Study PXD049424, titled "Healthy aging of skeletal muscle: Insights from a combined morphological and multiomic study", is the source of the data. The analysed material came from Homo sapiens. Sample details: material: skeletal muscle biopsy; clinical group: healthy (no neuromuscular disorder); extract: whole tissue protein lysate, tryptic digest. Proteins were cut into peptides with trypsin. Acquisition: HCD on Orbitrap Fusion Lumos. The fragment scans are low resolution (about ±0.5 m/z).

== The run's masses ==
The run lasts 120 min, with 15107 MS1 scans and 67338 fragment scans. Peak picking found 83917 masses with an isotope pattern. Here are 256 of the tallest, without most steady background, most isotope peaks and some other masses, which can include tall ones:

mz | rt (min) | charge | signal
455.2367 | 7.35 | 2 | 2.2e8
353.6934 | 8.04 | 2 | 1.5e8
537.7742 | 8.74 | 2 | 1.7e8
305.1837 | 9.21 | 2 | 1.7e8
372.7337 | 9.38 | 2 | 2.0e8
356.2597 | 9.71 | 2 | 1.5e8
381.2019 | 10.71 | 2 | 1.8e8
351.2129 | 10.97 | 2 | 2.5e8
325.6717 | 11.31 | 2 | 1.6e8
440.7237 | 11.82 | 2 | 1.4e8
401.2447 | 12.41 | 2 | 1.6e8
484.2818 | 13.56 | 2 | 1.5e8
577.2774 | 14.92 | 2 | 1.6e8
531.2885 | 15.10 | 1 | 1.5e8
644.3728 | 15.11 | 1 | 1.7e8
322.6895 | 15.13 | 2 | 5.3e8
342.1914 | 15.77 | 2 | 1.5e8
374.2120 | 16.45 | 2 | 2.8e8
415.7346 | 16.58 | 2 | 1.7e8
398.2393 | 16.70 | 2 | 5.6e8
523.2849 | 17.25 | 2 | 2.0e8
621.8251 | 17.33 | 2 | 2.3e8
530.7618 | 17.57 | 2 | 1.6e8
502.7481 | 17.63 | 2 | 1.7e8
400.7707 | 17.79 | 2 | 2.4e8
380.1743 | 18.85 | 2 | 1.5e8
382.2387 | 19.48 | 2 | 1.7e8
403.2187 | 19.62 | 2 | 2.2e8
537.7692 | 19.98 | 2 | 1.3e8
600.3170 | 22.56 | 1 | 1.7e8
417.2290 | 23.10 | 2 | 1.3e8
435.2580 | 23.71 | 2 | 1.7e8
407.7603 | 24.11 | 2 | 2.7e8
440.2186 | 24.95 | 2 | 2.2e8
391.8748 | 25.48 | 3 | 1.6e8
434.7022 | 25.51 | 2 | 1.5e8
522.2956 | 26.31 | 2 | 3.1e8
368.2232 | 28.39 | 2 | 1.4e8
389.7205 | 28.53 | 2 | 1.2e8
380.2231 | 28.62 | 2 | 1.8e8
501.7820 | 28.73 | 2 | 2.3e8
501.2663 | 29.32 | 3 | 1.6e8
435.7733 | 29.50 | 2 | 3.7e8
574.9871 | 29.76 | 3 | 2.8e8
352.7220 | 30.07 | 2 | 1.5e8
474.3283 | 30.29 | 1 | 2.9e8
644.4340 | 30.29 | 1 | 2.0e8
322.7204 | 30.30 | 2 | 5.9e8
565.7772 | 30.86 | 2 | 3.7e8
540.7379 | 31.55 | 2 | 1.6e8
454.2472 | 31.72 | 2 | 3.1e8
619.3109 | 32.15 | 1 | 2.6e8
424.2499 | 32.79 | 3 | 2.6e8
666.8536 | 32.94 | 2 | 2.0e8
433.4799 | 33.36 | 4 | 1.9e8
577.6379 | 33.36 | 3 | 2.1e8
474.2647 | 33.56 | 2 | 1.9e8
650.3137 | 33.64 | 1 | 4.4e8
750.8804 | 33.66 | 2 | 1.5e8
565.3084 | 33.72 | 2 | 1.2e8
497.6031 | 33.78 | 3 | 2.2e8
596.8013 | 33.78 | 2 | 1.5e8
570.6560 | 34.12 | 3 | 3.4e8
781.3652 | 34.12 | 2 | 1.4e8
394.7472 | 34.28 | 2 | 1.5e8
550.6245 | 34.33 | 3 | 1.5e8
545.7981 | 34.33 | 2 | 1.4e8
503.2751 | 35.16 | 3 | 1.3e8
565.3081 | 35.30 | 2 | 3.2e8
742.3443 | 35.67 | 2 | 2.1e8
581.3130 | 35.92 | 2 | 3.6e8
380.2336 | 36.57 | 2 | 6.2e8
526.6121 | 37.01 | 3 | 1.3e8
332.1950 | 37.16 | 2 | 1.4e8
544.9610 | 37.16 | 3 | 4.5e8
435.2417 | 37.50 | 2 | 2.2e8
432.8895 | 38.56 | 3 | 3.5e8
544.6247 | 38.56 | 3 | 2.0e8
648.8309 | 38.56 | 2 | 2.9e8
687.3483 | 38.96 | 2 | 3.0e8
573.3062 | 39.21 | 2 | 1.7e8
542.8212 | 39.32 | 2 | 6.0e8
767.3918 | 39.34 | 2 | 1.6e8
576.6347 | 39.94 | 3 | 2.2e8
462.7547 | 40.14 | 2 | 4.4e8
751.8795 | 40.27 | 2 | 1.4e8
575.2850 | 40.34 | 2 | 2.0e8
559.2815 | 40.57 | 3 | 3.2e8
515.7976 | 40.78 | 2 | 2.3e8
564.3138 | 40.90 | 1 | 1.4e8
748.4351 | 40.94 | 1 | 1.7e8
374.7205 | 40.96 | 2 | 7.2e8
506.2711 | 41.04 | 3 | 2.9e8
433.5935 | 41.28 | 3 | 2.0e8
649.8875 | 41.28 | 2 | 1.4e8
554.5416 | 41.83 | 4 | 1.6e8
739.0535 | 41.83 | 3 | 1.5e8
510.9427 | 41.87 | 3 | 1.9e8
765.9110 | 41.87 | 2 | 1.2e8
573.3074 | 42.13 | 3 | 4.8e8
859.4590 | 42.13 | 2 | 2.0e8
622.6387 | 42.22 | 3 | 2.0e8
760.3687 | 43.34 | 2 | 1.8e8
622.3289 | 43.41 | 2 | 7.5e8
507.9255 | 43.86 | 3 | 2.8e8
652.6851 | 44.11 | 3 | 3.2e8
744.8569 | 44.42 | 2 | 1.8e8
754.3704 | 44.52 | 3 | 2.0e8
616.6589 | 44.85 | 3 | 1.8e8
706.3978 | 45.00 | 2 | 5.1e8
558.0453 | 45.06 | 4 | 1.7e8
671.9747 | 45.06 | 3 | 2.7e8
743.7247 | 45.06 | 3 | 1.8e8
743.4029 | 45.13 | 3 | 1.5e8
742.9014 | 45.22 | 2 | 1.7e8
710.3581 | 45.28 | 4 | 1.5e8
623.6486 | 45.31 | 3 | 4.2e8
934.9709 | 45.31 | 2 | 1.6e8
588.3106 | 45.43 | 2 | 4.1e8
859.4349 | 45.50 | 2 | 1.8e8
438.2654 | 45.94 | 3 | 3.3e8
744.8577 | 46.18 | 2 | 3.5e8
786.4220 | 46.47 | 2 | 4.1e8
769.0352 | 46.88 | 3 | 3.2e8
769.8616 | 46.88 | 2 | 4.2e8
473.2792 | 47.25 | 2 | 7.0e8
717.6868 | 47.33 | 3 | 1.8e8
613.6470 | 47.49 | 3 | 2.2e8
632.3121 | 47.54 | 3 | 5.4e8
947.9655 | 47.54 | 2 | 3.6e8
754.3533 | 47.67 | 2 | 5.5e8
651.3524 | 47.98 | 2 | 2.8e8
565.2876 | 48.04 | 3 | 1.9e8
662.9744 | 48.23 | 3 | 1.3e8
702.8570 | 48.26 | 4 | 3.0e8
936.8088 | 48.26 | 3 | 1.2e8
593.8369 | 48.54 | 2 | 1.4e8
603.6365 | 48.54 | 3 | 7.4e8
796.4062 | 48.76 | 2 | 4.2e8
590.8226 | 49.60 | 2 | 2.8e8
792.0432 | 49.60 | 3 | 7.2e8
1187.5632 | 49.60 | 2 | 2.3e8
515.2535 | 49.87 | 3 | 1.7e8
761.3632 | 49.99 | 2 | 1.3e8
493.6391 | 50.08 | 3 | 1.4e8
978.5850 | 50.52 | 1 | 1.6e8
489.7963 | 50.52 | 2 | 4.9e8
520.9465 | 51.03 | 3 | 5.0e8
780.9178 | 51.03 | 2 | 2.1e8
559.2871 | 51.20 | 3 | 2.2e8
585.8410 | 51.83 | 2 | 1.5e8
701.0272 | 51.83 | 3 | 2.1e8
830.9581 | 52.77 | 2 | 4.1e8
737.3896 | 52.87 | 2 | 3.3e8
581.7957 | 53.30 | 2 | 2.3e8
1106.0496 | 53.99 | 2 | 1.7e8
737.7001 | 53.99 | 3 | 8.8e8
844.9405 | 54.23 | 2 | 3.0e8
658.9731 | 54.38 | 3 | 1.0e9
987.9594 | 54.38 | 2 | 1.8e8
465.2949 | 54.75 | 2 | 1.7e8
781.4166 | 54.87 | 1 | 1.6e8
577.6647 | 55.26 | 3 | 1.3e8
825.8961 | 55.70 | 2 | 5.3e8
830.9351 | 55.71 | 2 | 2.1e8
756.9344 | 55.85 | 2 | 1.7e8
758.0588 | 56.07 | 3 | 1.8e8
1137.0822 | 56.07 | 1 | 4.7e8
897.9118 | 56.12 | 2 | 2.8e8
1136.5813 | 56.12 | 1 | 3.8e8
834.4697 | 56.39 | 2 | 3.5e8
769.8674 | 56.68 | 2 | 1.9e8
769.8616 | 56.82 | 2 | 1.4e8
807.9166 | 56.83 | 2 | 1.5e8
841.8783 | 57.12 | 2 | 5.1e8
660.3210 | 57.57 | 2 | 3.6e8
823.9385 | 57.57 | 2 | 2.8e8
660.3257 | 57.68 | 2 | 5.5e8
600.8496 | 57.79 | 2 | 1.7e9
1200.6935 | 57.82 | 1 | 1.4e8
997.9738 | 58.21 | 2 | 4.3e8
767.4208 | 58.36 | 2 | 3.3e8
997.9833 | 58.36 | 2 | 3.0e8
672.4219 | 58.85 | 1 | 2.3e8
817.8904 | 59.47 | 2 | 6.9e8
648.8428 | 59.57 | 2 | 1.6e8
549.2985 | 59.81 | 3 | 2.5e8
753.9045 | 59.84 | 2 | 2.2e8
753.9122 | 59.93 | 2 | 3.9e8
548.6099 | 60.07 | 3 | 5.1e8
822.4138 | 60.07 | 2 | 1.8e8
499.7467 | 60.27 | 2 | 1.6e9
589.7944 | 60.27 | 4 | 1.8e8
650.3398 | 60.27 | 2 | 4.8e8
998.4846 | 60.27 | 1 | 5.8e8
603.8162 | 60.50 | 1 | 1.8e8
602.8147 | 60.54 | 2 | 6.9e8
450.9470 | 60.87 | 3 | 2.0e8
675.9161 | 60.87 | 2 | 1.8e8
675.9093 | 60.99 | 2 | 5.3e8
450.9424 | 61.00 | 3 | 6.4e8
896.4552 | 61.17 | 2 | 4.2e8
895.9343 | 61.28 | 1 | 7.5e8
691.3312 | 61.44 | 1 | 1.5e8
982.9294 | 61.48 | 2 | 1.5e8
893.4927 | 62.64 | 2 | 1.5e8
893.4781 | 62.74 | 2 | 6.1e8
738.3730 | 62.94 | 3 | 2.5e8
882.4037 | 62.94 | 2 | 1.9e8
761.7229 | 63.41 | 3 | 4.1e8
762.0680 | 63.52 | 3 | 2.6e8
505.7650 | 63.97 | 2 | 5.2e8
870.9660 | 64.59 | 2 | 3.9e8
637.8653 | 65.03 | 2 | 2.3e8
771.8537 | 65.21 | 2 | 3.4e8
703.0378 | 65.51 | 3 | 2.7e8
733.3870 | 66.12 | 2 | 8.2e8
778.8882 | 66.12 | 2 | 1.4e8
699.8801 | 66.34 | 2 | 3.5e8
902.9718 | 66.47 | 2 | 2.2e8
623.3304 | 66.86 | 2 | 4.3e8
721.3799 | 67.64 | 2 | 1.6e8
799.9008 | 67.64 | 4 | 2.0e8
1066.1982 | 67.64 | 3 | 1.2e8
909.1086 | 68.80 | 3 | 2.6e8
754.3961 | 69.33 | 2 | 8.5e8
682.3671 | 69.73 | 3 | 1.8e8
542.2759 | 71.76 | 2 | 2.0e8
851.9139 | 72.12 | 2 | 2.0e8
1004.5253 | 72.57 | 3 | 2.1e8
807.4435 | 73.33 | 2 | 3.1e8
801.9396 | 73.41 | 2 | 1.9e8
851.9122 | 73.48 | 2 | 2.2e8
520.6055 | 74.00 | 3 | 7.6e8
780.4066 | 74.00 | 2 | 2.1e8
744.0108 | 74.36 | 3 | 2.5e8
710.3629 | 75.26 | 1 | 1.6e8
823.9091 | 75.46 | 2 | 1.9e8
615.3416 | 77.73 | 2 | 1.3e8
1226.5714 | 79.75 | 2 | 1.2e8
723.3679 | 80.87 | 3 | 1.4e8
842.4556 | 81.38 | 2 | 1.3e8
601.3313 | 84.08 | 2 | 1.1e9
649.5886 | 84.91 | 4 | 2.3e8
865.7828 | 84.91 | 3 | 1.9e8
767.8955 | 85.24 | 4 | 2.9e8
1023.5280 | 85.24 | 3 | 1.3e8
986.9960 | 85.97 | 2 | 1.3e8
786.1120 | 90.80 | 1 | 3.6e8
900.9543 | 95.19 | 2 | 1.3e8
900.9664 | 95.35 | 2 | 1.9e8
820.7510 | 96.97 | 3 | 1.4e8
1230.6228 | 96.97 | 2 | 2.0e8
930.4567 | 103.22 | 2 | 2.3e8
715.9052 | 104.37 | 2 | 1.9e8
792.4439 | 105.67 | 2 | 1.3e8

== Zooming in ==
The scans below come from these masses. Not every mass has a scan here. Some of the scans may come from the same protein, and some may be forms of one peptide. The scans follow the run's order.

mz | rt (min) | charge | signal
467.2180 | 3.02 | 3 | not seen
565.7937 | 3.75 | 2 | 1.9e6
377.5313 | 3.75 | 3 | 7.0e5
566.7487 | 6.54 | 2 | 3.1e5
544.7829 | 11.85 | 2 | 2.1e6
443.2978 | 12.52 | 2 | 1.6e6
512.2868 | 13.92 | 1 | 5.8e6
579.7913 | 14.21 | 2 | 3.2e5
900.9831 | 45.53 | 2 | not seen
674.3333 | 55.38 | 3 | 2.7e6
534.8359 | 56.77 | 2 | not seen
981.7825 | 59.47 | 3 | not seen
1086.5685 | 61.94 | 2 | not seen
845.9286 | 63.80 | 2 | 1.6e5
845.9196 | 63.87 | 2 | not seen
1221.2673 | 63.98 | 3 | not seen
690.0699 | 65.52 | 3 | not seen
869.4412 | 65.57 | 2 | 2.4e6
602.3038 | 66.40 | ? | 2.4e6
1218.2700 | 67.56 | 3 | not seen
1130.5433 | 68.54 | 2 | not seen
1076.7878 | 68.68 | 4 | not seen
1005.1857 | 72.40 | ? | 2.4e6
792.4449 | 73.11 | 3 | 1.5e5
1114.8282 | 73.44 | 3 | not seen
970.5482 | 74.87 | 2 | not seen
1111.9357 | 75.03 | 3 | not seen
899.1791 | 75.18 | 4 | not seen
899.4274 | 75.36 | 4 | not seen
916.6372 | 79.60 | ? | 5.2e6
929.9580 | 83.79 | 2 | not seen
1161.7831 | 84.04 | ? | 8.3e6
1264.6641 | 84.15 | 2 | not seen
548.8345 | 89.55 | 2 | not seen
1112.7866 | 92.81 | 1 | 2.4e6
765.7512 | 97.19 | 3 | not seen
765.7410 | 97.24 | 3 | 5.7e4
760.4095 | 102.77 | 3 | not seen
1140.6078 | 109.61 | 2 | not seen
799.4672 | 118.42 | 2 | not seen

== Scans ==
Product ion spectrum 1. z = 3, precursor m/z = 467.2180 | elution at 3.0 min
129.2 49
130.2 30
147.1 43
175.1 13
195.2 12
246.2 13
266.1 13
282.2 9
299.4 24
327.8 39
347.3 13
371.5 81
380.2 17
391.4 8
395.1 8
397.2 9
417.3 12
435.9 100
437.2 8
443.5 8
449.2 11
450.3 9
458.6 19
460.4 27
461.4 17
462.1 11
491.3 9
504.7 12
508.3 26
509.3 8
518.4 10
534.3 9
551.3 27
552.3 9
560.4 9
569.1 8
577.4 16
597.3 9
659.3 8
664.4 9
Assignments:
mz,ion
147.1,y1
246.2,y2
347.3,y3
460.4,y4
597.3,y5
299.4,y5++
327.8,y6++
371.5,y7++
266.1,b3
380.2,b4
508.3,b5
659.3,b6
518.4,b10-H2O++
129.2,b2 or y1-H2O
509.3,b5 iso1
Rank 1: AGHNQC[Trioxidation]SGHLTVK [strong, 85%]; else another sequence or form [very weak, 15%]

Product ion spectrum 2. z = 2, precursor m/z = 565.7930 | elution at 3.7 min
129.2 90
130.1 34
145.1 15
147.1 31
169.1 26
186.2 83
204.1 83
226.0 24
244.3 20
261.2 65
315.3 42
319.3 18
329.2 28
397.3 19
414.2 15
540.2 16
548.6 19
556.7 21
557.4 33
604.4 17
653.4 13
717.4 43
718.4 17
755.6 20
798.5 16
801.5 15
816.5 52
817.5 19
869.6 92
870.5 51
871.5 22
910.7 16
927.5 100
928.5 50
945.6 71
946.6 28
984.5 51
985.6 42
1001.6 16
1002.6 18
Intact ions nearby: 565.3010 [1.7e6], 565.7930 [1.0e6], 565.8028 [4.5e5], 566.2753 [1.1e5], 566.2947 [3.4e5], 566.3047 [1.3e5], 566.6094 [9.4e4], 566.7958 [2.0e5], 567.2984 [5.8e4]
Assignments:
mz,ion
147.1,y1
204.1,y2
319.3,y3
604.4,y5
717.4,y6
816.5,y7
945.6,y8
186.2,b2
315.3,b3
414.2,b4
927.5,b8
984.5,b9
129.2,y1-H2O
798.5,y7-H2O
169.1,b2-NH3
397.3,b4-NH3
556.7,precursor-H2O++
718.4,y6 iso1
817.5,y7 iso1
928.5,b8 iso1
946.6,y8 iso1
Rank 1: GQEVIREDGK [very strong, 99%]

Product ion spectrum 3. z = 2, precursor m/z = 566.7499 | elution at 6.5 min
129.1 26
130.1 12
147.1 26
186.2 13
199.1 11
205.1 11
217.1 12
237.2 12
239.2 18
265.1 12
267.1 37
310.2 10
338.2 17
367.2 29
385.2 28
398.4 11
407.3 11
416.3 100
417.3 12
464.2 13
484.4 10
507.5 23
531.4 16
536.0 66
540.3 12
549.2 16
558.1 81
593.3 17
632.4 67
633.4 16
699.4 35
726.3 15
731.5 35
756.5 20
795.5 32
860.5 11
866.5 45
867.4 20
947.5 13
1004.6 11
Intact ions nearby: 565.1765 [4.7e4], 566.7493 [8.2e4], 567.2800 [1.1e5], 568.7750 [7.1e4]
Assignments:
mz,ion
147.1,y1
310.2,y2
407.3,y3
464.2,y4
593.3,y5
795.5,y7
398.4,y7++
866.5,y8
267.1,b2
338.2,b3
540.3,b5
726.3,b7
129.1,y1-H2O
239.2,a2
558.1,precursor-H2O++
867.4,y8 iso1
Rank 1: [Formyl]-THASDEGPYK [moderate, 65%]; else T[Formyl]HASDEGPYK [very weak, 5%]; else another sequence or form [very weak, 30%]
Positional isomers that this scan does not fully resolve.

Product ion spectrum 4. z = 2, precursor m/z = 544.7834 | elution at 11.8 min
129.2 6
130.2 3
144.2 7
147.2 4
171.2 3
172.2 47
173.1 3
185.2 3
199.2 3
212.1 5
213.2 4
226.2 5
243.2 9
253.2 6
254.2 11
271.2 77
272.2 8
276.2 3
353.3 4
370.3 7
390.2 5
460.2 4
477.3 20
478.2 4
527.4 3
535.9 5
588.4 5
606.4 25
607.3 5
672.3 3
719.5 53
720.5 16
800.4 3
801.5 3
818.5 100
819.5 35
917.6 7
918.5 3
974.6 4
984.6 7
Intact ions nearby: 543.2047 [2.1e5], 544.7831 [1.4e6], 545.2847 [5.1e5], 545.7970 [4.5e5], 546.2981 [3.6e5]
Assignments:
mz,ion
147.2,y1
276.2,y2
390.2,y3
477.3,y4
606.4,y5
719.5,y6
818.5,y7
917.6,y8
974.6,y9
172.2,b2
271.2,b3
370.3,b4
129.2,y1-H2O
460.2,y4-NH3
588.4,y5-H2O
800.4,y7-H2O
801.5,y7-NH3
253.2,b3-H2O
254.2,b3-NH3
353.3,b4-NH3
144.2,a2
243.2,a3
535.9,precursor-H2O++
478.2,y4 iso1
607.3,y5 iso1
720.5,y6 iso1
819.5,y7 iso1
918.5,y8 iso1
Rank 1: NGVVLESNEK [very strong, 99%]

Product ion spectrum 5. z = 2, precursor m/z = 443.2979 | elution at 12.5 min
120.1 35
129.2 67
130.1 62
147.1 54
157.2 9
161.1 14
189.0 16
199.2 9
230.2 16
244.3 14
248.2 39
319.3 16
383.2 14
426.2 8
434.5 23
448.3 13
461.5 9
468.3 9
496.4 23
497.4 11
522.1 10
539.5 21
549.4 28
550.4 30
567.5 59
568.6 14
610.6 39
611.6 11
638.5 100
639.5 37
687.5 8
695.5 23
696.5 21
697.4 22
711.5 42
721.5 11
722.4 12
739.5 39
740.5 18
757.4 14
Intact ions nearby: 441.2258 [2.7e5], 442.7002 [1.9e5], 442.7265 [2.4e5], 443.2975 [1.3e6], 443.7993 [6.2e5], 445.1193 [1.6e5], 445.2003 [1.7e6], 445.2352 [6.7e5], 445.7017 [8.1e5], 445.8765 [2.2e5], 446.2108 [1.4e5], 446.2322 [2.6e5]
Assignments:
mz,ion
147.1,y1
248.2,y2
319.3,y3
383.2,b3
496.4,b4
567.5,b5
638.5,b6
739.5,b7
230.2,y2-H2O
549.4,b5-H2O
550.4,b5-NH3
721.5,b7-H2O
129.2,a1
539.5,a5
434.5,precursor-H2O++
568.6,b5 iso1
639.5,b6 iso1
740.5,b7 iso1
Rank 1: RLIIAATK [very strong, 99%]

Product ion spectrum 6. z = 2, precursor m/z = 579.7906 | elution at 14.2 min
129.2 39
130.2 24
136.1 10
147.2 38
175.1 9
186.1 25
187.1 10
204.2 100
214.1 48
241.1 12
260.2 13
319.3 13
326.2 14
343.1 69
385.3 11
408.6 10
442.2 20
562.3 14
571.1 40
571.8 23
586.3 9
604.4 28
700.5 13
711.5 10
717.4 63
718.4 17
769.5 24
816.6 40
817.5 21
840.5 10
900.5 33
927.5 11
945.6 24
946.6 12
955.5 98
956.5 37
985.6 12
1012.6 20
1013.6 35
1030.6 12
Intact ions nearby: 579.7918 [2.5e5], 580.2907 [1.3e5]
Compared with scan 2, this peptide measures about 28.00 Da heavier. Recurring here: that scan's y1, y2, y3, y5, y6, y7 and y8. Moved by the same mass: scan 2's b2 to 214.1, b3 to 343.1, b4 to 442.2, b8 to 955.5, b9 to 1012.6.
Assignments:
mz,ion
147.2,y1
204.2,y2
319.3,y3
604.4,y5
717.4,y6
816.6,y7
945.6,y8
214.1,b2
343.1,b3
442.2,b4
711.5,b6
840.5,b7
955.5,b8
1012.6,b9
129.2,y1-H2O
586.3,y5-H2O
326.2,b3-NH3
186.1,a2
927.5,y8-H2O or a8
571.1,precursor-H2O++
718.4,y6 iso1
817.5,y7 iso1
946.6,y8 iso1
956.5,b8 iso1
Rank 1: [Formyl]-GQEVIREDGK [strong, 85%]; else another sequence or form [very weak, 15%]

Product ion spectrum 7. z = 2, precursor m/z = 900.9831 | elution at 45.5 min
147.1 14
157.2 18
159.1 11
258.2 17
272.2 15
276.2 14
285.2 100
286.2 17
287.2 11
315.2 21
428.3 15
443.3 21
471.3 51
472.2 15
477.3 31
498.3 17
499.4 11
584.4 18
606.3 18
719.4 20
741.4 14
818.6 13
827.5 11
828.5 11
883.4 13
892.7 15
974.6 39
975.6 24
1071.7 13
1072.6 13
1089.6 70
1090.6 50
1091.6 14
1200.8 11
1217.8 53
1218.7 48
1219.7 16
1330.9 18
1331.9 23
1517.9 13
Compared with scan 4, the neutral mass is about 712.40 Da heavier. Shared peaks include scan 4's y1, y2, y4, y5, y6, y7 and y9.
Assignments:
mz,ion
147.1,y1
276.2,y2
477.3,y4
606.3,y5
719.4,y6
818.6,y7
974.6,y9
1089.6,y10
1217.8,y11
1330.9,y12
157.2,b2
285.2,b3
471.3,b4
584.4,b5
827.5,b7
258.2,y2-H2O
443.3,a4
159.1,immonium W
472.2,b4 iso1
975.6,y9 iso1
1090.6,y10 iso1
1218.7,y11 iso1
Rank 1: GVQWIKN[Deamidated]GVVLESNEK [strong, 95%]

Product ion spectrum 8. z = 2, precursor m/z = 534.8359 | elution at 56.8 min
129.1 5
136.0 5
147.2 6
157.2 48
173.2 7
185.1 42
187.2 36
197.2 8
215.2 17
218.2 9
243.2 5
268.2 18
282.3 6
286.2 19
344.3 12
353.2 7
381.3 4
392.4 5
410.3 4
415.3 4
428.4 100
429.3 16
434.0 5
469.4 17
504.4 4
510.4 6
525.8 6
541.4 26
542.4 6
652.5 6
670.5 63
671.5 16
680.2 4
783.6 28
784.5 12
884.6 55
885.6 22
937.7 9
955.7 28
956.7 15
Assignments:
mz,ion
147.2,y1
218.2,y2
428.4,y4
541.4,y5
670.5,y6
783.6,y7
392.4,y7++
884.6,y8
955.7,y9
185.1,b2
286.2,b3
129.1,y1-H2O
410.3,y4-H2O
652.5,y6-H2O
434.0,y8-H2O++
937.7,y9-H2O
469.4,y9-H2O++
268.2,b3-H2O
381.3,b4-H2O
510.4,b5-H2O
157.2,a2
429.3,y4 iso1
542.4,y5 iso1
671.5,y6 iso1
784.5,y7 iso1
885.6,y8 iso1
956.7,y9 iso1
Rank 1: IATLEIPLAK [very strong, 99%]

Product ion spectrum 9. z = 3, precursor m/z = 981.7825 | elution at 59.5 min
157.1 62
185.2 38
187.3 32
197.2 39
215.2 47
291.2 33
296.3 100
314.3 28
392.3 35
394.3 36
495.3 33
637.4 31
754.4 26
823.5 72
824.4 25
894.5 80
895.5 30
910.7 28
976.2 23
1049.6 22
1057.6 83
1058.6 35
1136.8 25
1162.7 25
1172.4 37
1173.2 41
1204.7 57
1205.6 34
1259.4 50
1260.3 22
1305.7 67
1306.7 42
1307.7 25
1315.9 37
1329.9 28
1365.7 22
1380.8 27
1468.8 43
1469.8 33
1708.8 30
Assignments:
mz,ion
291.2,y3
392.3,y4
637.4,y6
823.5,y8
894.5,y9
1057.6,y10
1204.7,y11
1305.7,y12
1468.8,y13
1136.8,y20++
1259.4,y22++
1315.9,y23++
910.7,y24+++
215.2,b2
314.3,b3
296.3,b3-H2O
187.3,a2
976.2,precursor-H2O+++
824.4,y8 iso1
895.5,y9 iso1
1058.6,y10 iso1
1205.6,y11 iso1
1306.7,y12 iso1
1469.8,y13 iso1
Rank 1: LTVLNMMKDDEGKYTFYAGENMTSGK [strong, 90%]

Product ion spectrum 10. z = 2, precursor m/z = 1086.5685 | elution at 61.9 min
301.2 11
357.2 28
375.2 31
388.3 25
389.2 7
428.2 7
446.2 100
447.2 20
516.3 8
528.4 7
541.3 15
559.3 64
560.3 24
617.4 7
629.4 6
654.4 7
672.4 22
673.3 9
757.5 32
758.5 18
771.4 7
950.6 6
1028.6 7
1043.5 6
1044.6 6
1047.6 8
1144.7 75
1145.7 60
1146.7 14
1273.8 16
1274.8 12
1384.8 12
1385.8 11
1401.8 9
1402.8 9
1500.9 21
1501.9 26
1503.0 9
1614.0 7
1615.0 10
Assignments:
mz,ion
388.3,y4
516.3,y5
617.4,y6
950.6,y9
1047.6,y10
1144.7,y11
1273.8,y12
1401.8,y13
1500.9,y14
1614.0,y15
375.2,b4
446.2,b5
559.3,b6
672.4,b7
771.4,b8
1028.6,b10
1384.8,y13-NH3
301.2,b3-NH3
357.2,b4-H2O
428.2,b5-H2O
541.3,b6-H2O
654.4,b7-H2O
389.2,y4 iso1
447.2,b5 iso1
560.3,b6 iso1
673.3,b7 iso1
1145.7,y11 iso1
1274.8,y12 iso1
1385.8,y13-NH3 iso1
1402.8,y13 iso1
Rank 1: [Formyl]-DSSGALIVQEPPSFVTKPGSK [strong, 85%]; else another sequence or form [very weak, 15%]

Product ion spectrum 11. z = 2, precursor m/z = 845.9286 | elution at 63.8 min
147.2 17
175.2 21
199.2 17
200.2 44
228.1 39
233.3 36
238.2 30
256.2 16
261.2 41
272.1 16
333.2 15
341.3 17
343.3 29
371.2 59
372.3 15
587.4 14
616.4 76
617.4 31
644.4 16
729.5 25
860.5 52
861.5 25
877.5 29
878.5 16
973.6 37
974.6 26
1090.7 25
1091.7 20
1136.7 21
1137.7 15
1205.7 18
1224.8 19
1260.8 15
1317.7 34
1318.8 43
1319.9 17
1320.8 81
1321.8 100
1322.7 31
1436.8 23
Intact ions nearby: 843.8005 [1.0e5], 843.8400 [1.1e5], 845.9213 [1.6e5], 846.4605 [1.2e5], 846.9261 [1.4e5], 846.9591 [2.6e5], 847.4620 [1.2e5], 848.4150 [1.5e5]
Assignments:
mz,ion
175.2,y1
333.2,y3
616.4,y6
729.5,y7
860.5,y8
973.6,y9
1136.7,y10
1320.8,y12
256.2,b2
371.2,b3
1205.7,y11-H2O
238.2,b2-H2O
343.3,a3
228.1,a2 or y2-H2O
372.3,b3 iso1
617.4,y6 iso1
861.5,y8 iso1
974.6,y9 iso1
1137.7,y10 iso1
Rank 1: [Formyl]-KVDPSYLMLPGESAR [weak, 50%]; else K[Formyl]VDPSYLMLPGESAR [very weak, 35%]; else another sequence or form [very weak, 15%]
Positional isomers that this scan does not fully resolve.

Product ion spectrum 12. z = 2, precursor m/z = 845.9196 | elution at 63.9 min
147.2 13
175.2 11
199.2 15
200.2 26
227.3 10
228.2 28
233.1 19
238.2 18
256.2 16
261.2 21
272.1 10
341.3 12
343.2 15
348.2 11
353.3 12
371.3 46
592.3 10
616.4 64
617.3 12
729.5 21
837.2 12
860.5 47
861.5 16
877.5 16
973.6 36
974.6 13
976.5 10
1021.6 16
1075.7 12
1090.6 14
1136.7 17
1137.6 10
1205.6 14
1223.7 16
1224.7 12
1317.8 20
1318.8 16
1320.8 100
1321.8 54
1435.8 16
Assignments:
mz,ion
175.2,y1
616.4,y6
729.5,y7
860.5,y8
973.6,y9
1136.7,y10
1223.7,y11
1320.8,y12
1435.8,y13
256.2,b2
371.3,b3
1075.7,b9
1205.6,y11-H2O
238.2,b2-H2O
353.3,b3-H2O
343.2,a3
228.2,a2 or y2-H2O
837.2,precursor-H2O++
617.3,y6 iso1
861.5,y8 iso1
974.6,y9 iso1
1137.6,y10 iso1
1224.7,y11 iso1
1321.8,y12 iso1
Rank 1: [Formyl]-KVDPSYLMLPGESAR [moderate, 75%]; else K[Formyl]VDPSYLMLPGESAR [very weak, 10%]; else another sequence or form [very weak, 15%]
Positional isomers that this scan does not fully resolve.

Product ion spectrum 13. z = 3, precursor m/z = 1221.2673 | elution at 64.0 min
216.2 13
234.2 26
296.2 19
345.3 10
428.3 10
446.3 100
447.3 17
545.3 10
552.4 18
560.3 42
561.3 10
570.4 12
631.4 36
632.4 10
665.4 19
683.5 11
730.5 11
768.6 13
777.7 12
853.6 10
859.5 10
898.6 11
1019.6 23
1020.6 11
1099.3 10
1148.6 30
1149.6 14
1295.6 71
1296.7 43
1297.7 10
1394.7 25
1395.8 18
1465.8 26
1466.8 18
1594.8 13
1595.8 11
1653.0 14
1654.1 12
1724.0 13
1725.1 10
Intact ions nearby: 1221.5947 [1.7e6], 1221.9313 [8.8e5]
Assignments:
mz,ion
234.2,y2
446.3,y4
560.3,y5
631.4,y6
730.5,y7
859.5,y8
1019.6,y9
1148.6,y10
1295.6,y11
1394.7,y12
1465.8,y13
1594.8,y14
570.4,b7
683.5,b8
898.6,b10
777.7,b16++
1653.0,b17
1724.0,b18
1099.3,b22++
216.2,y2-H2O
428.3,y4-H2O
296.2,b3-H2O
552.4,b7-H2O
665.4,b8-H2O
853.6,b18-H2O++
447.3,y4 iso1
561.3,y5 iso1
632.4,y6 iso1
1020.6,y9 iso1
1149.6,y10 iso1
1296.7,y11 iso1
1395.8,y12 iso1
1595.8,y14 iso1
1654.1,b17 iso1
1725.1,b18 iso1
Rank 1: LTVAGGAISKPLTDQTVAESQEAVFEC[Carbamidomethyl]EVANPDSK [very strong, 99%]

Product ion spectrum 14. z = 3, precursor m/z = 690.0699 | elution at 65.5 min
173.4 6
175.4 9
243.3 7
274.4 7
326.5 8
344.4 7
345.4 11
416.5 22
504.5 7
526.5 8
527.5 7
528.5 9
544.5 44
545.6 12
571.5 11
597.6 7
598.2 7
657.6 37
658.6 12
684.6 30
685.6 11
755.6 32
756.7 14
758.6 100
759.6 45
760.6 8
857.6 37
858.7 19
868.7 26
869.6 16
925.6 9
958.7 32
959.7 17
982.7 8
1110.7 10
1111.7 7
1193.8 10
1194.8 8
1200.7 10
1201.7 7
Assignments:
mz,ion
175.4,y1
274.4,y2
345.4,y3
173.4,y3++
416.5,y4
544.5,y5
657.6,y6
758.6,y7
857.6,y8
958.7,y9
1200.7,y12
571.5,b5
684.6,b6
755.6,b7
868.7,b8
925.6,b9
982.7,b10
1110.7,b11
526.5,y5-H2O
1193.8,b12-H2O
597.6,b12-H2O++
545.6,y5 iso1
658.6,y6 iso1
685.6,b6 iso1
756.7,b7 iso1
759.6,y7 iso1
858.7,y8 iso1
869.6,b8 iso1
959.7,y9 iso1
1111.7,b11 iso1
1194.8,b12-H2O iso1
1201.7,y12 iso1
Rank 1: KVDDLIALGGQTVTLQAAVR [strong, 90%]

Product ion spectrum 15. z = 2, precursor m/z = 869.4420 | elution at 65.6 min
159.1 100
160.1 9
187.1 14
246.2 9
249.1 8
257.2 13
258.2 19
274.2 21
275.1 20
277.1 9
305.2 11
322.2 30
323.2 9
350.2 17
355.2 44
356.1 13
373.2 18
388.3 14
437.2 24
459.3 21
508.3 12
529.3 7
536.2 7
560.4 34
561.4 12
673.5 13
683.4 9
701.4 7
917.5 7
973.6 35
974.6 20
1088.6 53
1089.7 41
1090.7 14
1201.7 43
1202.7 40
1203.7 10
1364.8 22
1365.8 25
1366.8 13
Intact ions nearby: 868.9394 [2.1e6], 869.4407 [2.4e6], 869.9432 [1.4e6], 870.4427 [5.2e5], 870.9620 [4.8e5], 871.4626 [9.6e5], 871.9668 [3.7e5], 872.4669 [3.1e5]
Assignments:
mz,ion
388.3,y3
459.3,y4
560.4,y5
673.5,y6
917.5,y8
974.6,y9
1202.7,y11
1365.8,y12
683.4,y12++
187.1,b2
373.2,b3
536.2,b4
257.2,y2-H2O
258.2,y2-NH3
355.2,b3-H2O
508.3,a4
159.1,immonium W
356.1,b3-H2O iso1
561.4,y5 iso1
1203.7,y11 iso1
1366.8,y12 iso1
Rank 1: VSWYLDGN[Deamidated]EITAIQK [strong, 90%]

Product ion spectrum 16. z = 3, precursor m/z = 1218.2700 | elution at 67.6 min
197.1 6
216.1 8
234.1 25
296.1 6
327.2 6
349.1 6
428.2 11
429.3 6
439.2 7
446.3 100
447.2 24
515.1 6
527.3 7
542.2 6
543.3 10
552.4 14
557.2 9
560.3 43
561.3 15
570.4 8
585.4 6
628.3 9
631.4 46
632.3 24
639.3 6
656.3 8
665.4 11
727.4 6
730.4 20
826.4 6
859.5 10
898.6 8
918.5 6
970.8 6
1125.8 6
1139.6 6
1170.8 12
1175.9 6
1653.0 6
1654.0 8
Assignments:
mz,ion
234.1,y2
349.1,y3
446.3,y4
560.3,y5
631.4,y6
730.4,y7
859.5,y8
1139.6,y10
898.6,b10
1653.0,b17
970.8,b20++
216.1,y2-H2O
428.2,y4-H2O
542.2,y5-H2O
543.3,y5-NH3
197.1,b2-H2O
552.4,b7-H2O
665.4,b8-H2O
1125.8,b23-H2O++
447.2,y4 iso1
561.3,y5 iso1
632.3,y6 iso1
1654.0,b17 iso1
Rank 1: LTVAGGAISKPLTDQTVAESQEAVFEC[Trioxidation]EVANPDSK [very weak, 35%]; else another sequence or form [moderate, 65%]

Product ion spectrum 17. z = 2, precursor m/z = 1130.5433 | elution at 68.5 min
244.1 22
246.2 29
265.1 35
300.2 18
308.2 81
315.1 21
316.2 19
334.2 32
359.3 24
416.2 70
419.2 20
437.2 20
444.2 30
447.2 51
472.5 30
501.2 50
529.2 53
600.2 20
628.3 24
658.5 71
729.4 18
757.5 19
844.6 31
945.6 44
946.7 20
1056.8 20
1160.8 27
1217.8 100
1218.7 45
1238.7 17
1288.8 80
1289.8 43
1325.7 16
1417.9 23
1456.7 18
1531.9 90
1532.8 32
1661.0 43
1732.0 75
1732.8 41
Assignments:
mz,ion
246.2,y2
359.3,y3
472.5,y4
658.5,y6
757.5,y7
844.6,y8
945.6,y9
1160.8,y11
1217.8,y12
1288.8,y13
1417.9,y14
1531.9,y15
1661.0,y16
1732.0,y17
265.1,b2
416.2,b3
529.2,b4
600.2,b5
729.4,b6
501.2,a4
946.7,y9 iso1
1218.7,y12 iso1
1289.8,y13 iso1
1532.8,y15 iso1
1732.8,y17 iso1
Rank 1: YTC[Trioxidation]LAENEAGSQTSVGELIVK [strong, 90%]

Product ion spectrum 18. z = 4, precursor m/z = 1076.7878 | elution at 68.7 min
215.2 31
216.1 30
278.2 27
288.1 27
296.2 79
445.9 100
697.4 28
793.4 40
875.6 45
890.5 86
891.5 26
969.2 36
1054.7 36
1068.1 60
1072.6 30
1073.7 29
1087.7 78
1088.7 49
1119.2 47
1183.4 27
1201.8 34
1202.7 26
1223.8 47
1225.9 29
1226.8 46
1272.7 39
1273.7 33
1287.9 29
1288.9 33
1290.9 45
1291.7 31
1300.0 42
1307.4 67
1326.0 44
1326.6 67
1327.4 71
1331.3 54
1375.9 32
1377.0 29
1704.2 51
Assignments:
mz,ion
288.1,y2
875.6,y7
1087.7,y9
1054.7,y18++
1119.2,y19++
1183.4,y20++
1226.8,y21++
1290.9,y22++
1326.6,y23++
1704.2,y30++
1307.4,y36+++
1331.3,y37+++
215.2,b2
296.2,b3-H2O
1072.6,precursor-H2O++++
1088.7,y9 iso1
Rank 1: LTVAGGAISKPLTDQTVAESQEAVFEC[Carbamidomethyl]EVAN[Deamidated]PDSKGEWLR [weak, 50%]; else LTVAGGAISKPLTDQTVAESQEAVFEC[Carbamidomethyl]EVANPDSKGEWLR isolated at M+1 [very weak, 20%]; else another sequence or form [very weak, 30%]
The extra dalton could be deamidation or an isotope peak.

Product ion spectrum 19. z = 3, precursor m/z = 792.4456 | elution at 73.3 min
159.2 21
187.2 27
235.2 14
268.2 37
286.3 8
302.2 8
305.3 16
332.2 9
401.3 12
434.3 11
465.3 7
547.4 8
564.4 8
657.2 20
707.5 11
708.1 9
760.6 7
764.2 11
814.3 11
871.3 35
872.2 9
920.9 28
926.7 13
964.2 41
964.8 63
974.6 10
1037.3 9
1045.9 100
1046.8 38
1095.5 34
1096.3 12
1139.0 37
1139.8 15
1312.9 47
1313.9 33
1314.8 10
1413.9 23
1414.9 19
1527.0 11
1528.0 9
Assignments:
mz,ion
305.3,y3
434.3,y4
547.4,y5
760.6,y7
974.6,y9
1312.9,y12
657.2,y12++
1413.9,y13
707.5,y13++
1527.0,y14
764.2,y14++
871.3,y16++
920.9,y17++
964.2,y18++
1045.9,y19++
1095.5,y20++
1139.0,y21++
187.2,b2
286.3,b3
268.2,b3-H2O
159.2,a2
1313.9,y12 iso1
1414.9,y13 iso1
1528.0,y14 iso1
Rank 1: VSVYSVDVITPLKDVNVIEGTK [very strong, 99%]

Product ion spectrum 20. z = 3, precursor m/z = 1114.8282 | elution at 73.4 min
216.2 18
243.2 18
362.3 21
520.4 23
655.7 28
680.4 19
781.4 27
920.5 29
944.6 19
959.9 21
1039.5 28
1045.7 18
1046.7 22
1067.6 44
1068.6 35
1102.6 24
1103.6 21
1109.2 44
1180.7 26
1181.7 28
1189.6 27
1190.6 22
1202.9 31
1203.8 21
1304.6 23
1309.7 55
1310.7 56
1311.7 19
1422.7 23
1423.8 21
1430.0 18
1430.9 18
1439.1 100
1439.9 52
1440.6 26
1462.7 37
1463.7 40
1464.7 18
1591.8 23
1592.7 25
Assignments:
mz,ion
362.3,y3
520.4,y5
680.4,y6
781.4,y7
944.6,y8
1045.7,y9
1102.6,y10
1189.6,y11
1304.6,y12
1462.7,y14
1591.8,y15
920.5,b8
1067.6,b9
1180.7,b10
1309.7,b11
655.7,b11++
1422.7,b12
243.2,y2-H2O
1202.9,y22-H2O++
1039.5,a9
1068.6,b9 iso1
1103.6,y10 iso1
1190.6,y11 iso1
1310.7,b11 iso1
1423.8,b12 iso1
1463.7,y14 iso1
1592.7,y15 iso1
Rank 1: FSFHDNTAFLEISQLEGTDSGTYTC[Carbamidomethyl]SATNK isolated at M+1 [weak, 40%]; else FSFHDNTAFLEISQ[Deamidated]LEGTDSGTYTC[Carbamidomethyl]SATNK [very weak, 35%]; else FSFHDN[Deamidated]TAFLEISQLEGTDSGTYTC[Carbamidomethyl]SATNK [very weak, 5%]; else another sequence or form [very weak, 20%]

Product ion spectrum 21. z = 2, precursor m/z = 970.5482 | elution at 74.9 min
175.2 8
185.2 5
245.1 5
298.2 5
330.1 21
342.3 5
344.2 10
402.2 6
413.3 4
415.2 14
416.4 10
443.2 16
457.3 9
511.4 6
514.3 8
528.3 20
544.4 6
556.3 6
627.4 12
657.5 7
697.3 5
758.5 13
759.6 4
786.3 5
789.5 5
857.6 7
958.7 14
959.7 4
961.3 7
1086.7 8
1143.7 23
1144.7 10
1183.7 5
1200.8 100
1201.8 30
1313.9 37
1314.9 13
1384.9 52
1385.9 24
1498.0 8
Compared with scan 14, the neutral mass is about 128.11 Da lighter. Shared peaks include that scan's y1, y4, y5, y6, y7, y8, y9 and y12. Moved by the same mass: that scan's b5 to 443.2 (b4 here), b6 to 556.3 (b5 here), b7 to 627.4 (b6 here).
Assignments:
mz,ion
175.2,y1
416.4,y4
544.4,y5
657.5,y6
758.5,y7
857.6,y8
958.7,y9
1086.7,y10
1143.7,y11
1200.8,y12
1313.9,y13
1384.9,y14
1498.0,y15
330.1,b3
443.2,b4
556.3,b5
627.4,b6
1183.7,y12-NH3
415.2,a4
528.3,a5
759.6,y7 iso1
959.7,y9 iso1
1144.7,y11 iso1
1201.8,y12 iso1
1314.9,y13 iso1
1385.9,y14 iso1
Rank 1: VDDLIALGGQTVTLQAAVR [very strong, 99%]

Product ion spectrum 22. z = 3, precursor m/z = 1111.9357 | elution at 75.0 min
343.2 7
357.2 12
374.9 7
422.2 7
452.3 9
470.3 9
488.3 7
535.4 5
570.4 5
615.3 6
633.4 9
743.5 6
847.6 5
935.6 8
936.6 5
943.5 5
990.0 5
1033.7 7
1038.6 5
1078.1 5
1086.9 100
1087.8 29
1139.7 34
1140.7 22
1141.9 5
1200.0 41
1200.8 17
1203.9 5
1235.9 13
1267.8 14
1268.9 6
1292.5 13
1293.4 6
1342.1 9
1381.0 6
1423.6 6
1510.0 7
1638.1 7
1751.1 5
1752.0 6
Assignments:
mz,ion
343.2,y3
615.3,y6
743.5,y7
943.5,y9
1139.7,y11
570.4,y11++
1267.8,y12
1381.0,y13
1510.0,y14
1638.1,y15
1751.1,y16
990.0,y18++
1038.6,y19++
1086.9,y20++
1200.0,y22++
1235.9,y23++
1292.5,y24++
1342.1,y25++
488.3,b5
935.6,b9
1078.1,y20-H2O++
357.2,b4-H2O
470.3,b5-H2O
633.4,b6-H2O
847.6,b8-NH3
936.6,b9 iso1
1140.7,y11 iso1
1268.9,y12 iso1
1752.0,y16 iso1
Rank 1: SSVTLYVNAPEPPQ[Deamidated]VLQELQPVTVQSGKPAR [weak, 50%]; else SSVTLYVNAPEPPQVLQ[Deamidated]ELQPVTVQSGKPAR [very weak, 30%]; else another sequence or form [very weak, 20%]
Positional isomers that this scan does not fully resolve.

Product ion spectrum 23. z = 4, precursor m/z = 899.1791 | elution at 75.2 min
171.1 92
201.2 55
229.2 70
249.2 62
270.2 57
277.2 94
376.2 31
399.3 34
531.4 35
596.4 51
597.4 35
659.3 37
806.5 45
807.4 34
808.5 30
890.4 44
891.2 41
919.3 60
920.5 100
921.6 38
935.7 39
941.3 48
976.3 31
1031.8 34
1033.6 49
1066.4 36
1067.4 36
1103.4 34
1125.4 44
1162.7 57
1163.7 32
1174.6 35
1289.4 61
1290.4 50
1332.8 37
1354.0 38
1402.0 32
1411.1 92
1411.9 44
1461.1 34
Assignments:
mz,ion
531.4,y4
659.3,y5
806.5,y6
920.5,y7
1033.6,y8
1162.7,y9
1332.8,y11
1031.8,y16++
1289.4,y21++
1354.0,y22++
1411.1,y23++
171.1,b2
270.2,b3
399.3,b4
921.6,y7 iso1
1163.7,y9 iso1
Rank 1: AVVEFEVNEDDVDAHWYKDGIEINFQVQER [very strong, 99%]

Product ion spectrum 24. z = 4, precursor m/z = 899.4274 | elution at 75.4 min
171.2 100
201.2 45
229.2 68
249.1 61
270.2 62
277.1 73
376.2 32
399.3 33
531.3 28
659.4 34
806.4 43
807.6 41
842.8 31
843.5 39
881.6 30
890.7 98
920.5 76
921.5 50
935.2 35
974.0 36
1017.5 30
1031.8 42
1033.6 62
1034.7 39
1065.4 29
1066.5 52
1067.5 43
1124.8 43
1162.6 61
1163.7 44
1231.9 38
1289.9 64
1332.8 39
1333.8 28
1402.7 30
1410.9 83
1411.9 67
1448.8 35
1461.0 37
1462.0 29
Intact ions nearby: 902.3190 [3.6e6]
Compared with scan 23, this peptide measures about 0.99 Da heavier. Recurring here: that scan's b2, b3, b4, y4, y5, y6 and y21++.
Assignments:
mz,ion
531.3,y4
659.4,y5
806.4,y6
921.5,y7
1163.7,y9
1333.8,y11
1448.8,y12
1231.9,y20++
1289.9,y21++
1461.0,y24++
1066.5,y26+++
171.2,b2
270.2,b3
399.3,b4
1017.5,b9
1065.4,b18-H2O++ or b18-NH3++
Rank 1: AVVEFEVNEDDVDAHWYKDGIEIN[Deamidated]FQVQER [weak, 50%]; else AVVEFEVNEDDVDAHWYKDGIEINFQVQER isolated at M+1 [weak, 40%]

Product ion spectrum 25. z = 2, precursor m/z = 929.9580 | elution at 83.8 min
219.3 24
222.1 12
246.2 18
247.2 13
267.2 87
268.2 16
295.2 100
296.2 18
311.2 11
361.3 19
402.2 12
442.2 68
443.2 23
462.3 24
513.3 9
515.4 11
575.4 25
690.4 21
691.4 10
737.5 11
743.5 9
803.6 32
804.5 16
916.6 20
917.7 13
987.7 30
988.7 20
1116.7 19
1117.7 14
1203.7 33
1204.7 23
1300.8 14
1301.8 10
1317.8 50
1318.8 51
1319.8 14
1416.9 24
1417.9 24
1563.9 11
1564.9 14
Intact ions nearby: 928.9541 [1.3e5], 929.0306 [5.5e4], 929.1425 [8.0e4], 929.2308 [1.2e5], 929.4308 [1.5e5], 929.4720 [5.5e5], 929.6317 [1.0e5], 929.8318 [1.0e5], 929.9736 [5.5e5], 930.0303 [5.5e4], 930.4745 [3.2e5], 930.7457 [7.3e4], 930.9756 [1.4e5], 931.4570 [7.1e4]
Assignments:
mz,ion
246.2,y2
361.3,y3
462.3,y4
575.4,y5
690.4,y6
803.6,y7
916.6,y8
987.7,y9
1116.7,y10
1203.7,y11
1318.8,y12
1564.9,y14
295.2,b2
442.2,b3
743.5,b6
1300.8,y12-H2O
267.2,a2
513.3,a4
443.2,b3 iso1
691.4,y6 iso1
804.5,y7 iso1
917.7,y8 iso1
988.7,y9 iso1
1117.7,y10 iso1
1204.7,y11 iso1
1301.8,y12-H2O iso1
1319.8,y12 iso1
Rank 1: MYFVN[Deamidated]SEAILDITDVK [strong, 85%]; else another sequence or form [very weak, 15%]

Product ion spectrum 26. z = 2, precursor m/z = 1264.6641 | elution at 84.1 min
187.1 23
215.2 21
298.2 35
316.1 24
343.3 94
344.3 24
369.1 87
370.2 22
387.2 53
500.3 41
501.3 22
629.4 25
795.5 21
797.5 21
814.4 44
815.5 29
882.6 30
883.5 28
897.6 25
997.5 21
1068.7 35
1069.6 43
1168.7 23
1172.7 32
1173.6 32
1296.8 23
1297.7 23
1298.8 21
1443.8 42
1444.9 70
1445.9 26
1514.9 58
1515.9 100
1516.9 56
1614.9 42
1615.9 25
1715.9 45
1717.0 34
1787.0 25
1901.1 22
Assignments:
mz,ion
343.3,y3
795.5,y7
882.6,y8
1068.7,y10
1296.8,y12
1443.8,y13
1514.9,y14
215.2,b2
316.1,b3
387.2,b4
500.3,b5
629.4,b6
814.4,b8
298.2,b3-H2O
797.5,b8-NH3
897.6,b9-H2O
997.5,b10-NH3
1715.9,b17-H2O
187.1,a2
815.5,b8 iso1
1297.7,y12 iso1
1717.0,b17-H2O iso1
Rank 1: DVTALENATVAFEVSVSHDTVPVK [strong, 90%]

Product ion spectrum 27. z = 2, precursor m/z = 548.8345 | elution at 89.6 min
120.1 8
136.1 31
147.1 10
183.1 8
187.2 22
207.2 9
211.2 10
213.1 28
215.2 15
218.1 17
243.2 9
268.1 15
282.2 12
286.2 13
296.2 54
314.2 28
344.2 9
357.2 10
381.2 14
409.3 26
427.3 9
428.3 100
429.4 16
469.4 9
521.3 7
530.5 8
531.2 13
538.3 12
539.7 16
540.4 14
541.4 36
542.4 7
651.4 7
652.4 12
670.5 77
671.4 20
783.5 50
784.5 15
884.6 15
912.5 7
Compared with scan 8, this peptide measures about 28.00 Da heavier. Shared peaks include that scan's y1, y2, y4, y5, y6, y7 and y8. Moved by the same mass: that scan's b2 to 213.1, b3 to 314.2.
Assignments:
mz,ion
147.1,y1
218.1,y2
428.3,y4
541.4,y5
670.5,y6
783.5,y7
884.6,y8
213.1,b2
314.2,b3
427.3,b4
652.4,y6-H2O
296.2,b3-H2O
409.3,b4-H2O
538.3,b5-H2O
651.4,b6-H2O
286.2,a3
539.7,precursor-H2O++
429.4,y4 iso1
542.4,y5 iso1
671.4,y6 iso1
784.5,y7 iso1
Rank 1: [Formyl]-IATLEIPLAK [strong, 85%]; else another sequence or form [very weak, 15%]

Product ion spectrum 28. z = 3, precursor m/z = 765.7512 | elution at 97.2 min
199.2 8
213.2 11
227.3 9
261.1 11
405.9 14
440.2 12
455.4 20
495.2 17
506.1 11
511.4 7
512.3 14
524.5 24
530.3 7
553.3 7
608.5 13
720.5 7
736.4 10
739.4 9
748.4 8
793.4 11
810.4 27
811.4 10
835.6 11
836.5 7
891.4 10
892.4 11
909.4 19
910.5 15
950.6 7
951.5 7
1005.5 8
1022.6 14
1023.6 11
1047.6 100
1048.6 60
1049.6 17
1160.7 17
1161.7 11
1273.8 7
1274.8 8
Assignments:
mz,ion
261.1,y3
495.2,y5
608.5,y6
736.4,y7
835.6,y8
950.6,y9
1047.6,y10
524.5,y10++
1160.7,y11
1273.8,y12
739.4,b7
810.4,b8
405.9,b8++
909.4,b9
455.4,b9++
1022.6,b10
793.4,b8-NH3
891.4,b9-H2O
892.4,b9-NH3
1005.5,b10-NH3
811.4,b8 iso1
836.5,y8 iso1
1023.6,b10 iso1
1048.6,y10 iso1
1161.7,y11 iso1
Rank 1: M[Oxidation]SFSNGVAVLIIPDVQISFGGK [strong, 90%]

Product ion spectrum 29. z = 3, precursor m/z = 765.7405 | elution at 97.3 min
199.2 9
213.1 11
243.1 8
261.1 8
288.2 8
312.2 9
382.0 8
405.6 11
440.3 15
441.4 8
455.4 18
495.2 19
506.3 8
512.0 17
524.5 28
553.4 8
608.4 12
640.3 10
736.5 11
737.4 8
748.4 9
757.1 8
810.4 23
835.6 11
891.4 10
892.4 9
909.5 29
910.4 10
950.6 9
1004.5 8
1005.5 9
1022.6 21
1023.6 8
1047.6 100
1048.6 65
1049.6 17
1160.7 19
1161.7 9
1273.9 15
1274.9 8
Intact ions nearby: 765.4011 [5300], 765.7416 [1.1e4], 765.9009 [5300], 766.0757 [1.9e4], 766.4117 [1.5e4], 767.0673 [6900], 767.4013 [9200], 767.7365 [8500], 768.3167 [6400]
The same precursor as scan 28 and at about the same time. Recurring here: that scan's y5, y6, y7, y9, y10, y10++, y11 and y12.
Assignments:
mz,ion
261.1,y3
495.2,y5
608.4,y6
736.5,y7
950.6,y9
1047.6,y10
524.5,y10++
1160.7,y11
1273.9,y12
382.0,b3
640.3,b6
810.4,b8
909.5,b9
455.4,b9++
1022.6,b10
512.0,b10++
243.1,y3-H2O
891.4,b9-H2O
1004.5,b10-H2O
1005.5,b10-NH3
835.6,y8 or b16-H2O++
910.4,b9 iso1
1023.6,b10 iso1
1048.6,y10 iso1
1161.7,y11 iso1
1274.9,y12 iso1
Rank 1: M[Oxidation]SFSNGVAVLIIPDVQISFGGK [very strong, 99%]

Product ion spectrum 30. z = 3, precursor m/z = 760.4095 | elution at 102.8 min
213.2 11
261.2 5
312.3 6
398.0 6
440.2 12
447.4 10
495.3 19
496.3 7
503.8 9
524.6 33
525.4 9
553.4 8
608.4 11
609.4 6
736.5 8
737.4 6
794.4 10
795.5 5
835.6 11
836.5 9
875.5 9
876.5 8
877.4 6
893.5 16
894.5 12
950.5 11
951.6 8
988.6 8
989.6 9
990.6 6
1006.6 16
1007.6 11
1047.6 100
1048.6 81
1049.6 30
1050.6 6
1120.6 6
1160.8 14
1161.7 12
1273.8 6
Compared with scan 29, the neutral mass is about 15.99 Da lighter. Recurring here: scan 29's y5, y6, y7, y9, y10, y10++, y11 and y12. Moved by the same mass, divided by the ion's charge: scan 29's b8 to 794.4, b9 to 893.5, b9++ to 447.4, b10 to 1006.6, b10++ to 503.8.
Assignments:
mz,ion
261.2,y3
495.3,y5
608.4,y6
736.5,y7
835.6,y8
950.5,y9
1047.6,y10
524.6,y10++
1160.8,y11
1273.8,y12
794.4,b8
893.5,b9
447.4,b9++
1006.6,b10
503.8,b10++
875.5,b9-H2O
988.6,b10-H2O
989.6,b10-NH3
496.3,y5 iso1
795.5,b8 iso1
894.5,b9 iso1
951.6,y9 iso1
990.6,b10-NH3 iso1
1007.6,b10 iso1
1048.6,y10 iso1
1161.7,y11 iso1
Rank 1: MSFSNGVAVLIIPDVQISFGGK [very strong, 99%]

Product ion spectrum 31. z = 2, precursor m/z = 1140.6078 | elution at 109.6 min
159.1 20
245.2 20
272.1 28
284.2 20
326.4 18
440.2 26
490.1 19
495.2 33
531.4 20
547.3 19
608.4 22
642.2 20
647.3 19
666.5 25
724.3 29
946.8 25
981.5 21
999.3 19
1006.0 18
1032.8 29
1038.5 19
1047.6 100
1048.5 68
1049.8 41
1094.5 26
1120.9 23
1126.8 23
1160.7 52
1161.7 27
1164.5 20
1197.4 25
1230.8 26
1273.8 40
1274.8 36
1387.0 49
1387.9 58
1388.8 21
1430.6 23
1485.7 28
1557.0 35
Compared with scan 30, this peptide measures about 0.99 Da heavier. Shared peaks include that scan's y5, y6, y10, y11 and y12.
Assignments:
mz,ion
495.2,y5
608.4,y6
1047.6,y10
1160.7,y11
1273.8,y12
1387.0,y13
1485.7,y14
1557.0,y15
724.3,b7
1048.5,y10 iso1
1161.7,y11 iso1
1274.8,y12 iso1
Rank 1: MSFSN[Deamidated]GVAVLIIPDVQISFGGK [moderate, 75%]; else MSFSNGVAVLIIPDVQISFGGK isolated at M+1 [very weak, 10%]; else another sequence or form [very weak, 15%]
The extra dalton could be deamidation or an isotope peak.

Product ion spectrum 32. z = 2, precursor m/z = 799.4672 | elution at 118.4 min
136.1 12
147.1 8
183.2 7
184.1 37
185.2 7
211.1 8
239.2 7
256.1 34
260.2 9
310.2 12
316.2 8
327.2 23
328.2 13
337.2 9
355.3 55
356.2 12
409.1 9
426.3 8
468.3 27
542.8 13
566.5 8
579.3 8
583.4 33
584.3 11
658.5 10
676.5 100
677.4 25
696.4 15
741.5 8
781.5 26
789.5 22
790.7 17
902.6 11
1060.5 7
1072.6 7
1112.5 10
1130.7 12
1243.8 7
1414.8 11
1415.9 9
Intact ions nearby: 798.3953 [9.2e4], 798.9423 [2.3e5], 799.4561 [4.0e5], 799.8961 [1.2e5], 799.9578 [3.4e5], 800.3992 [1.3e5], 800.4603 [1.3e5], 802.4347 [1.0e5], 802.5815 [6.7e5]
Assignments:
mz,ion
147.1,y1
579.3,y5
676.5,y6
789.5,y7
902.6,y8
1130.7,y10
1243.8,y11
256.1,b2
355.3,b3
468.3,b4
583.4,b5
696.4,b6
658.5,y6-H2O
239.2,b2-NH3
337.2,b3-H2O
327.2,a3
356.2,b3 iso1
584.3,b5 iso1
677.4,y6 iso1
Rank 1: [Formyl]-INVLDLIIPPSFTK [strong, 90%]

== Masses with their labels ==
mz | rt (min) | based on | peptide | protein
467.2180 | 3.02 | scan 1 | AGHNQC[Trioxidation]SGHLTVK | TTN
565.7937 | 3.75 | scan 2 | GQEVIREDGK | TTN
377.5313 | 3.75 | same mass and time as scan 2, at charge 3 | GQEVIREDGK | TTN
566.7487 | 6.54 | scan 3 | [Formyl]-THASDEGPYK (uncertain) | TTN, if the peptide is right
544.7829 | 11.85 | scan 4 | NGVVLESNEK | TTN
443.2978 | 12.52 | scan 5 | RLIIAATK | TTN
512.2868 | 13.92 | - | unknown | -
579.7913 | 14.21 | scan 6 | [Formyl]-GQEVIREDGK | TTN
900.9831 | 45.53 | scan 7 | GVQWIKN[Deamidated]GVVLESNEK | TTN
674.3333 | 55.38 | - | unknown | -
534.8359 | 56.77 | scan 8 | IATLEIPLAK | TTN
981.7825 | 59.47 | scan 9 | LTVLNMMKDDEGKYTFYAGENMTSGK | TTN
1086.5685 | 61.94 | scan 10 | [Formyl]-DSSGALIVQEPPSFVTKPGSK | TTN
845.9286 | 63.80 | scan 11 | [Formyl]-KVDPSYLMLPGESAR (site uncertain) | TTN
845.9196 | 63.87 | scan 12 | [Formyl]-KVDPSYLMLPGESAR (site uncertain) | TTN
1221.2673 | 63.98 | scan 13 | LTVAGGAISKPLTDQTVAESQEAVFEC[Carbamidomethyl]EVANPDSK | TTN
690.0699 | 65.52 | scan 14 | KVDDLIALGGQTVTLQAAVR | TTN
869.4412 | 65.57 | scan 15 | VSWYLDGN[Deamidated]EITAIQK | TTN
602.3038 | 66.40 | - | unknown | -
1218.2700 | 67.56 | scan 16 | LTVAGGAISKPLTDQTVAESQEAVFEC[Trioxidation]EVANPDSK (only a guess) | TTN, if the peptide is right
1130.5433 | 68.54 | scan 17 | YTC[Trioxidation]LAENEAGSQTSVGELIVK | TTN
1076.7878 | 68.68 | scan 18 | LTVAGGAISKPLTDQTVAESQEAVFEC[Carbamidomethyl]EVAN[Deamidated]PDSKGEWLR (only a guess) | TTN, if the peptide is right
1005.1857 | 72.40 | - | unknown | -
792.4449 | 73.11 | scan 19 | VSVYSVDVITPLKDVNVIEGTK | TTN
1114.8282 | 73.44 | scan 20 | FSFHDNTAFLEISQLEGTDSGTYTC[Carbamidomethyl]SATNK isolated at M+1 (only a guess) | TTN, if the peptide is right
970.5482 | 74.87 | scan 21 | VDDLIALGGQTVTLQAAVR | TTN
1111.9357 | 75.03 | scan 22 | SSVTLYVNAPEPPQ[Deamidated]VLQELQPVTVQSGKPAR (site uncertain) | TTN
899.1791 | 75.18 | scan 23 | AVVEFEVNEDDVDAHWYKDGIEINFQVQER | TTN
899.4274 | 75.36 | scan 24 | AVVEFEVNEDDVDAHWYKDGIEIN[Deamidated]FQVQER (modification uncertain) | TTN
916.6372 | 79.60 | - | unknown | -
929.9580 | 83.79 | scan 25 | MYFVN[Deamidated]SEAILDITDVK | TTN
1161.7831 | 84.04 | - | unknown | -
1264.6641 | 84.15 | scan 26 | DVTALENATVAFEVSVSHDTVPVK | TTN
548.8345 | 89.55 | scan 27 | [Formyl]-IATLEIPLAK | TTN
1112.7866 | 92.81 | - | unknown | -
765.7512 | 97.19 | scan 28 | M[Oxidation]SFSNGVAVLIIPDVQISFGGK | TTN
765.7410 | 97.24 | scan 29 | M[Oxidation]SFSNGVAVLIIPDVQISFGGK | TTN
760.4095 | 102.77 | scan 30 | MSFSNGVAVLIIPDVQISFGGK | TTN
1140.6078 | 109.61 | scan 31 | MSFSN[Deamidated]GVAVLIIPDVQISFGGK (uncertain) | TTN
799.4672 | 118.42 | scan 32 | [Formyl]-INVLDLIIPPSFTK | TTN

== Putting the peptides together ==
- Scans 1, 2, 4, 5, 6, 7, 8, 9, 10, 11, 12, 13, 14, 15, 17, 19, 21, 22, 23, 24, 25, 26, 27, 28, 29, 30, 31 and 32: 21 peptides of Titin (TTN, Q8WZ42). These scans cover residues 2440-2461, 2589-2649, 2675-2682, 2737-2752, 2803-2826, 3164-3193, 3227-3257, 4625-4634, 4669-4683, 4713-4728, 4856-4875, 4887-4896, 4899-4941, 5122-5142, 5593-5606, 5680-5692 and 5820-5834 of its 34350 residues. Scans 3, 16, 18 and 20 may belong here too.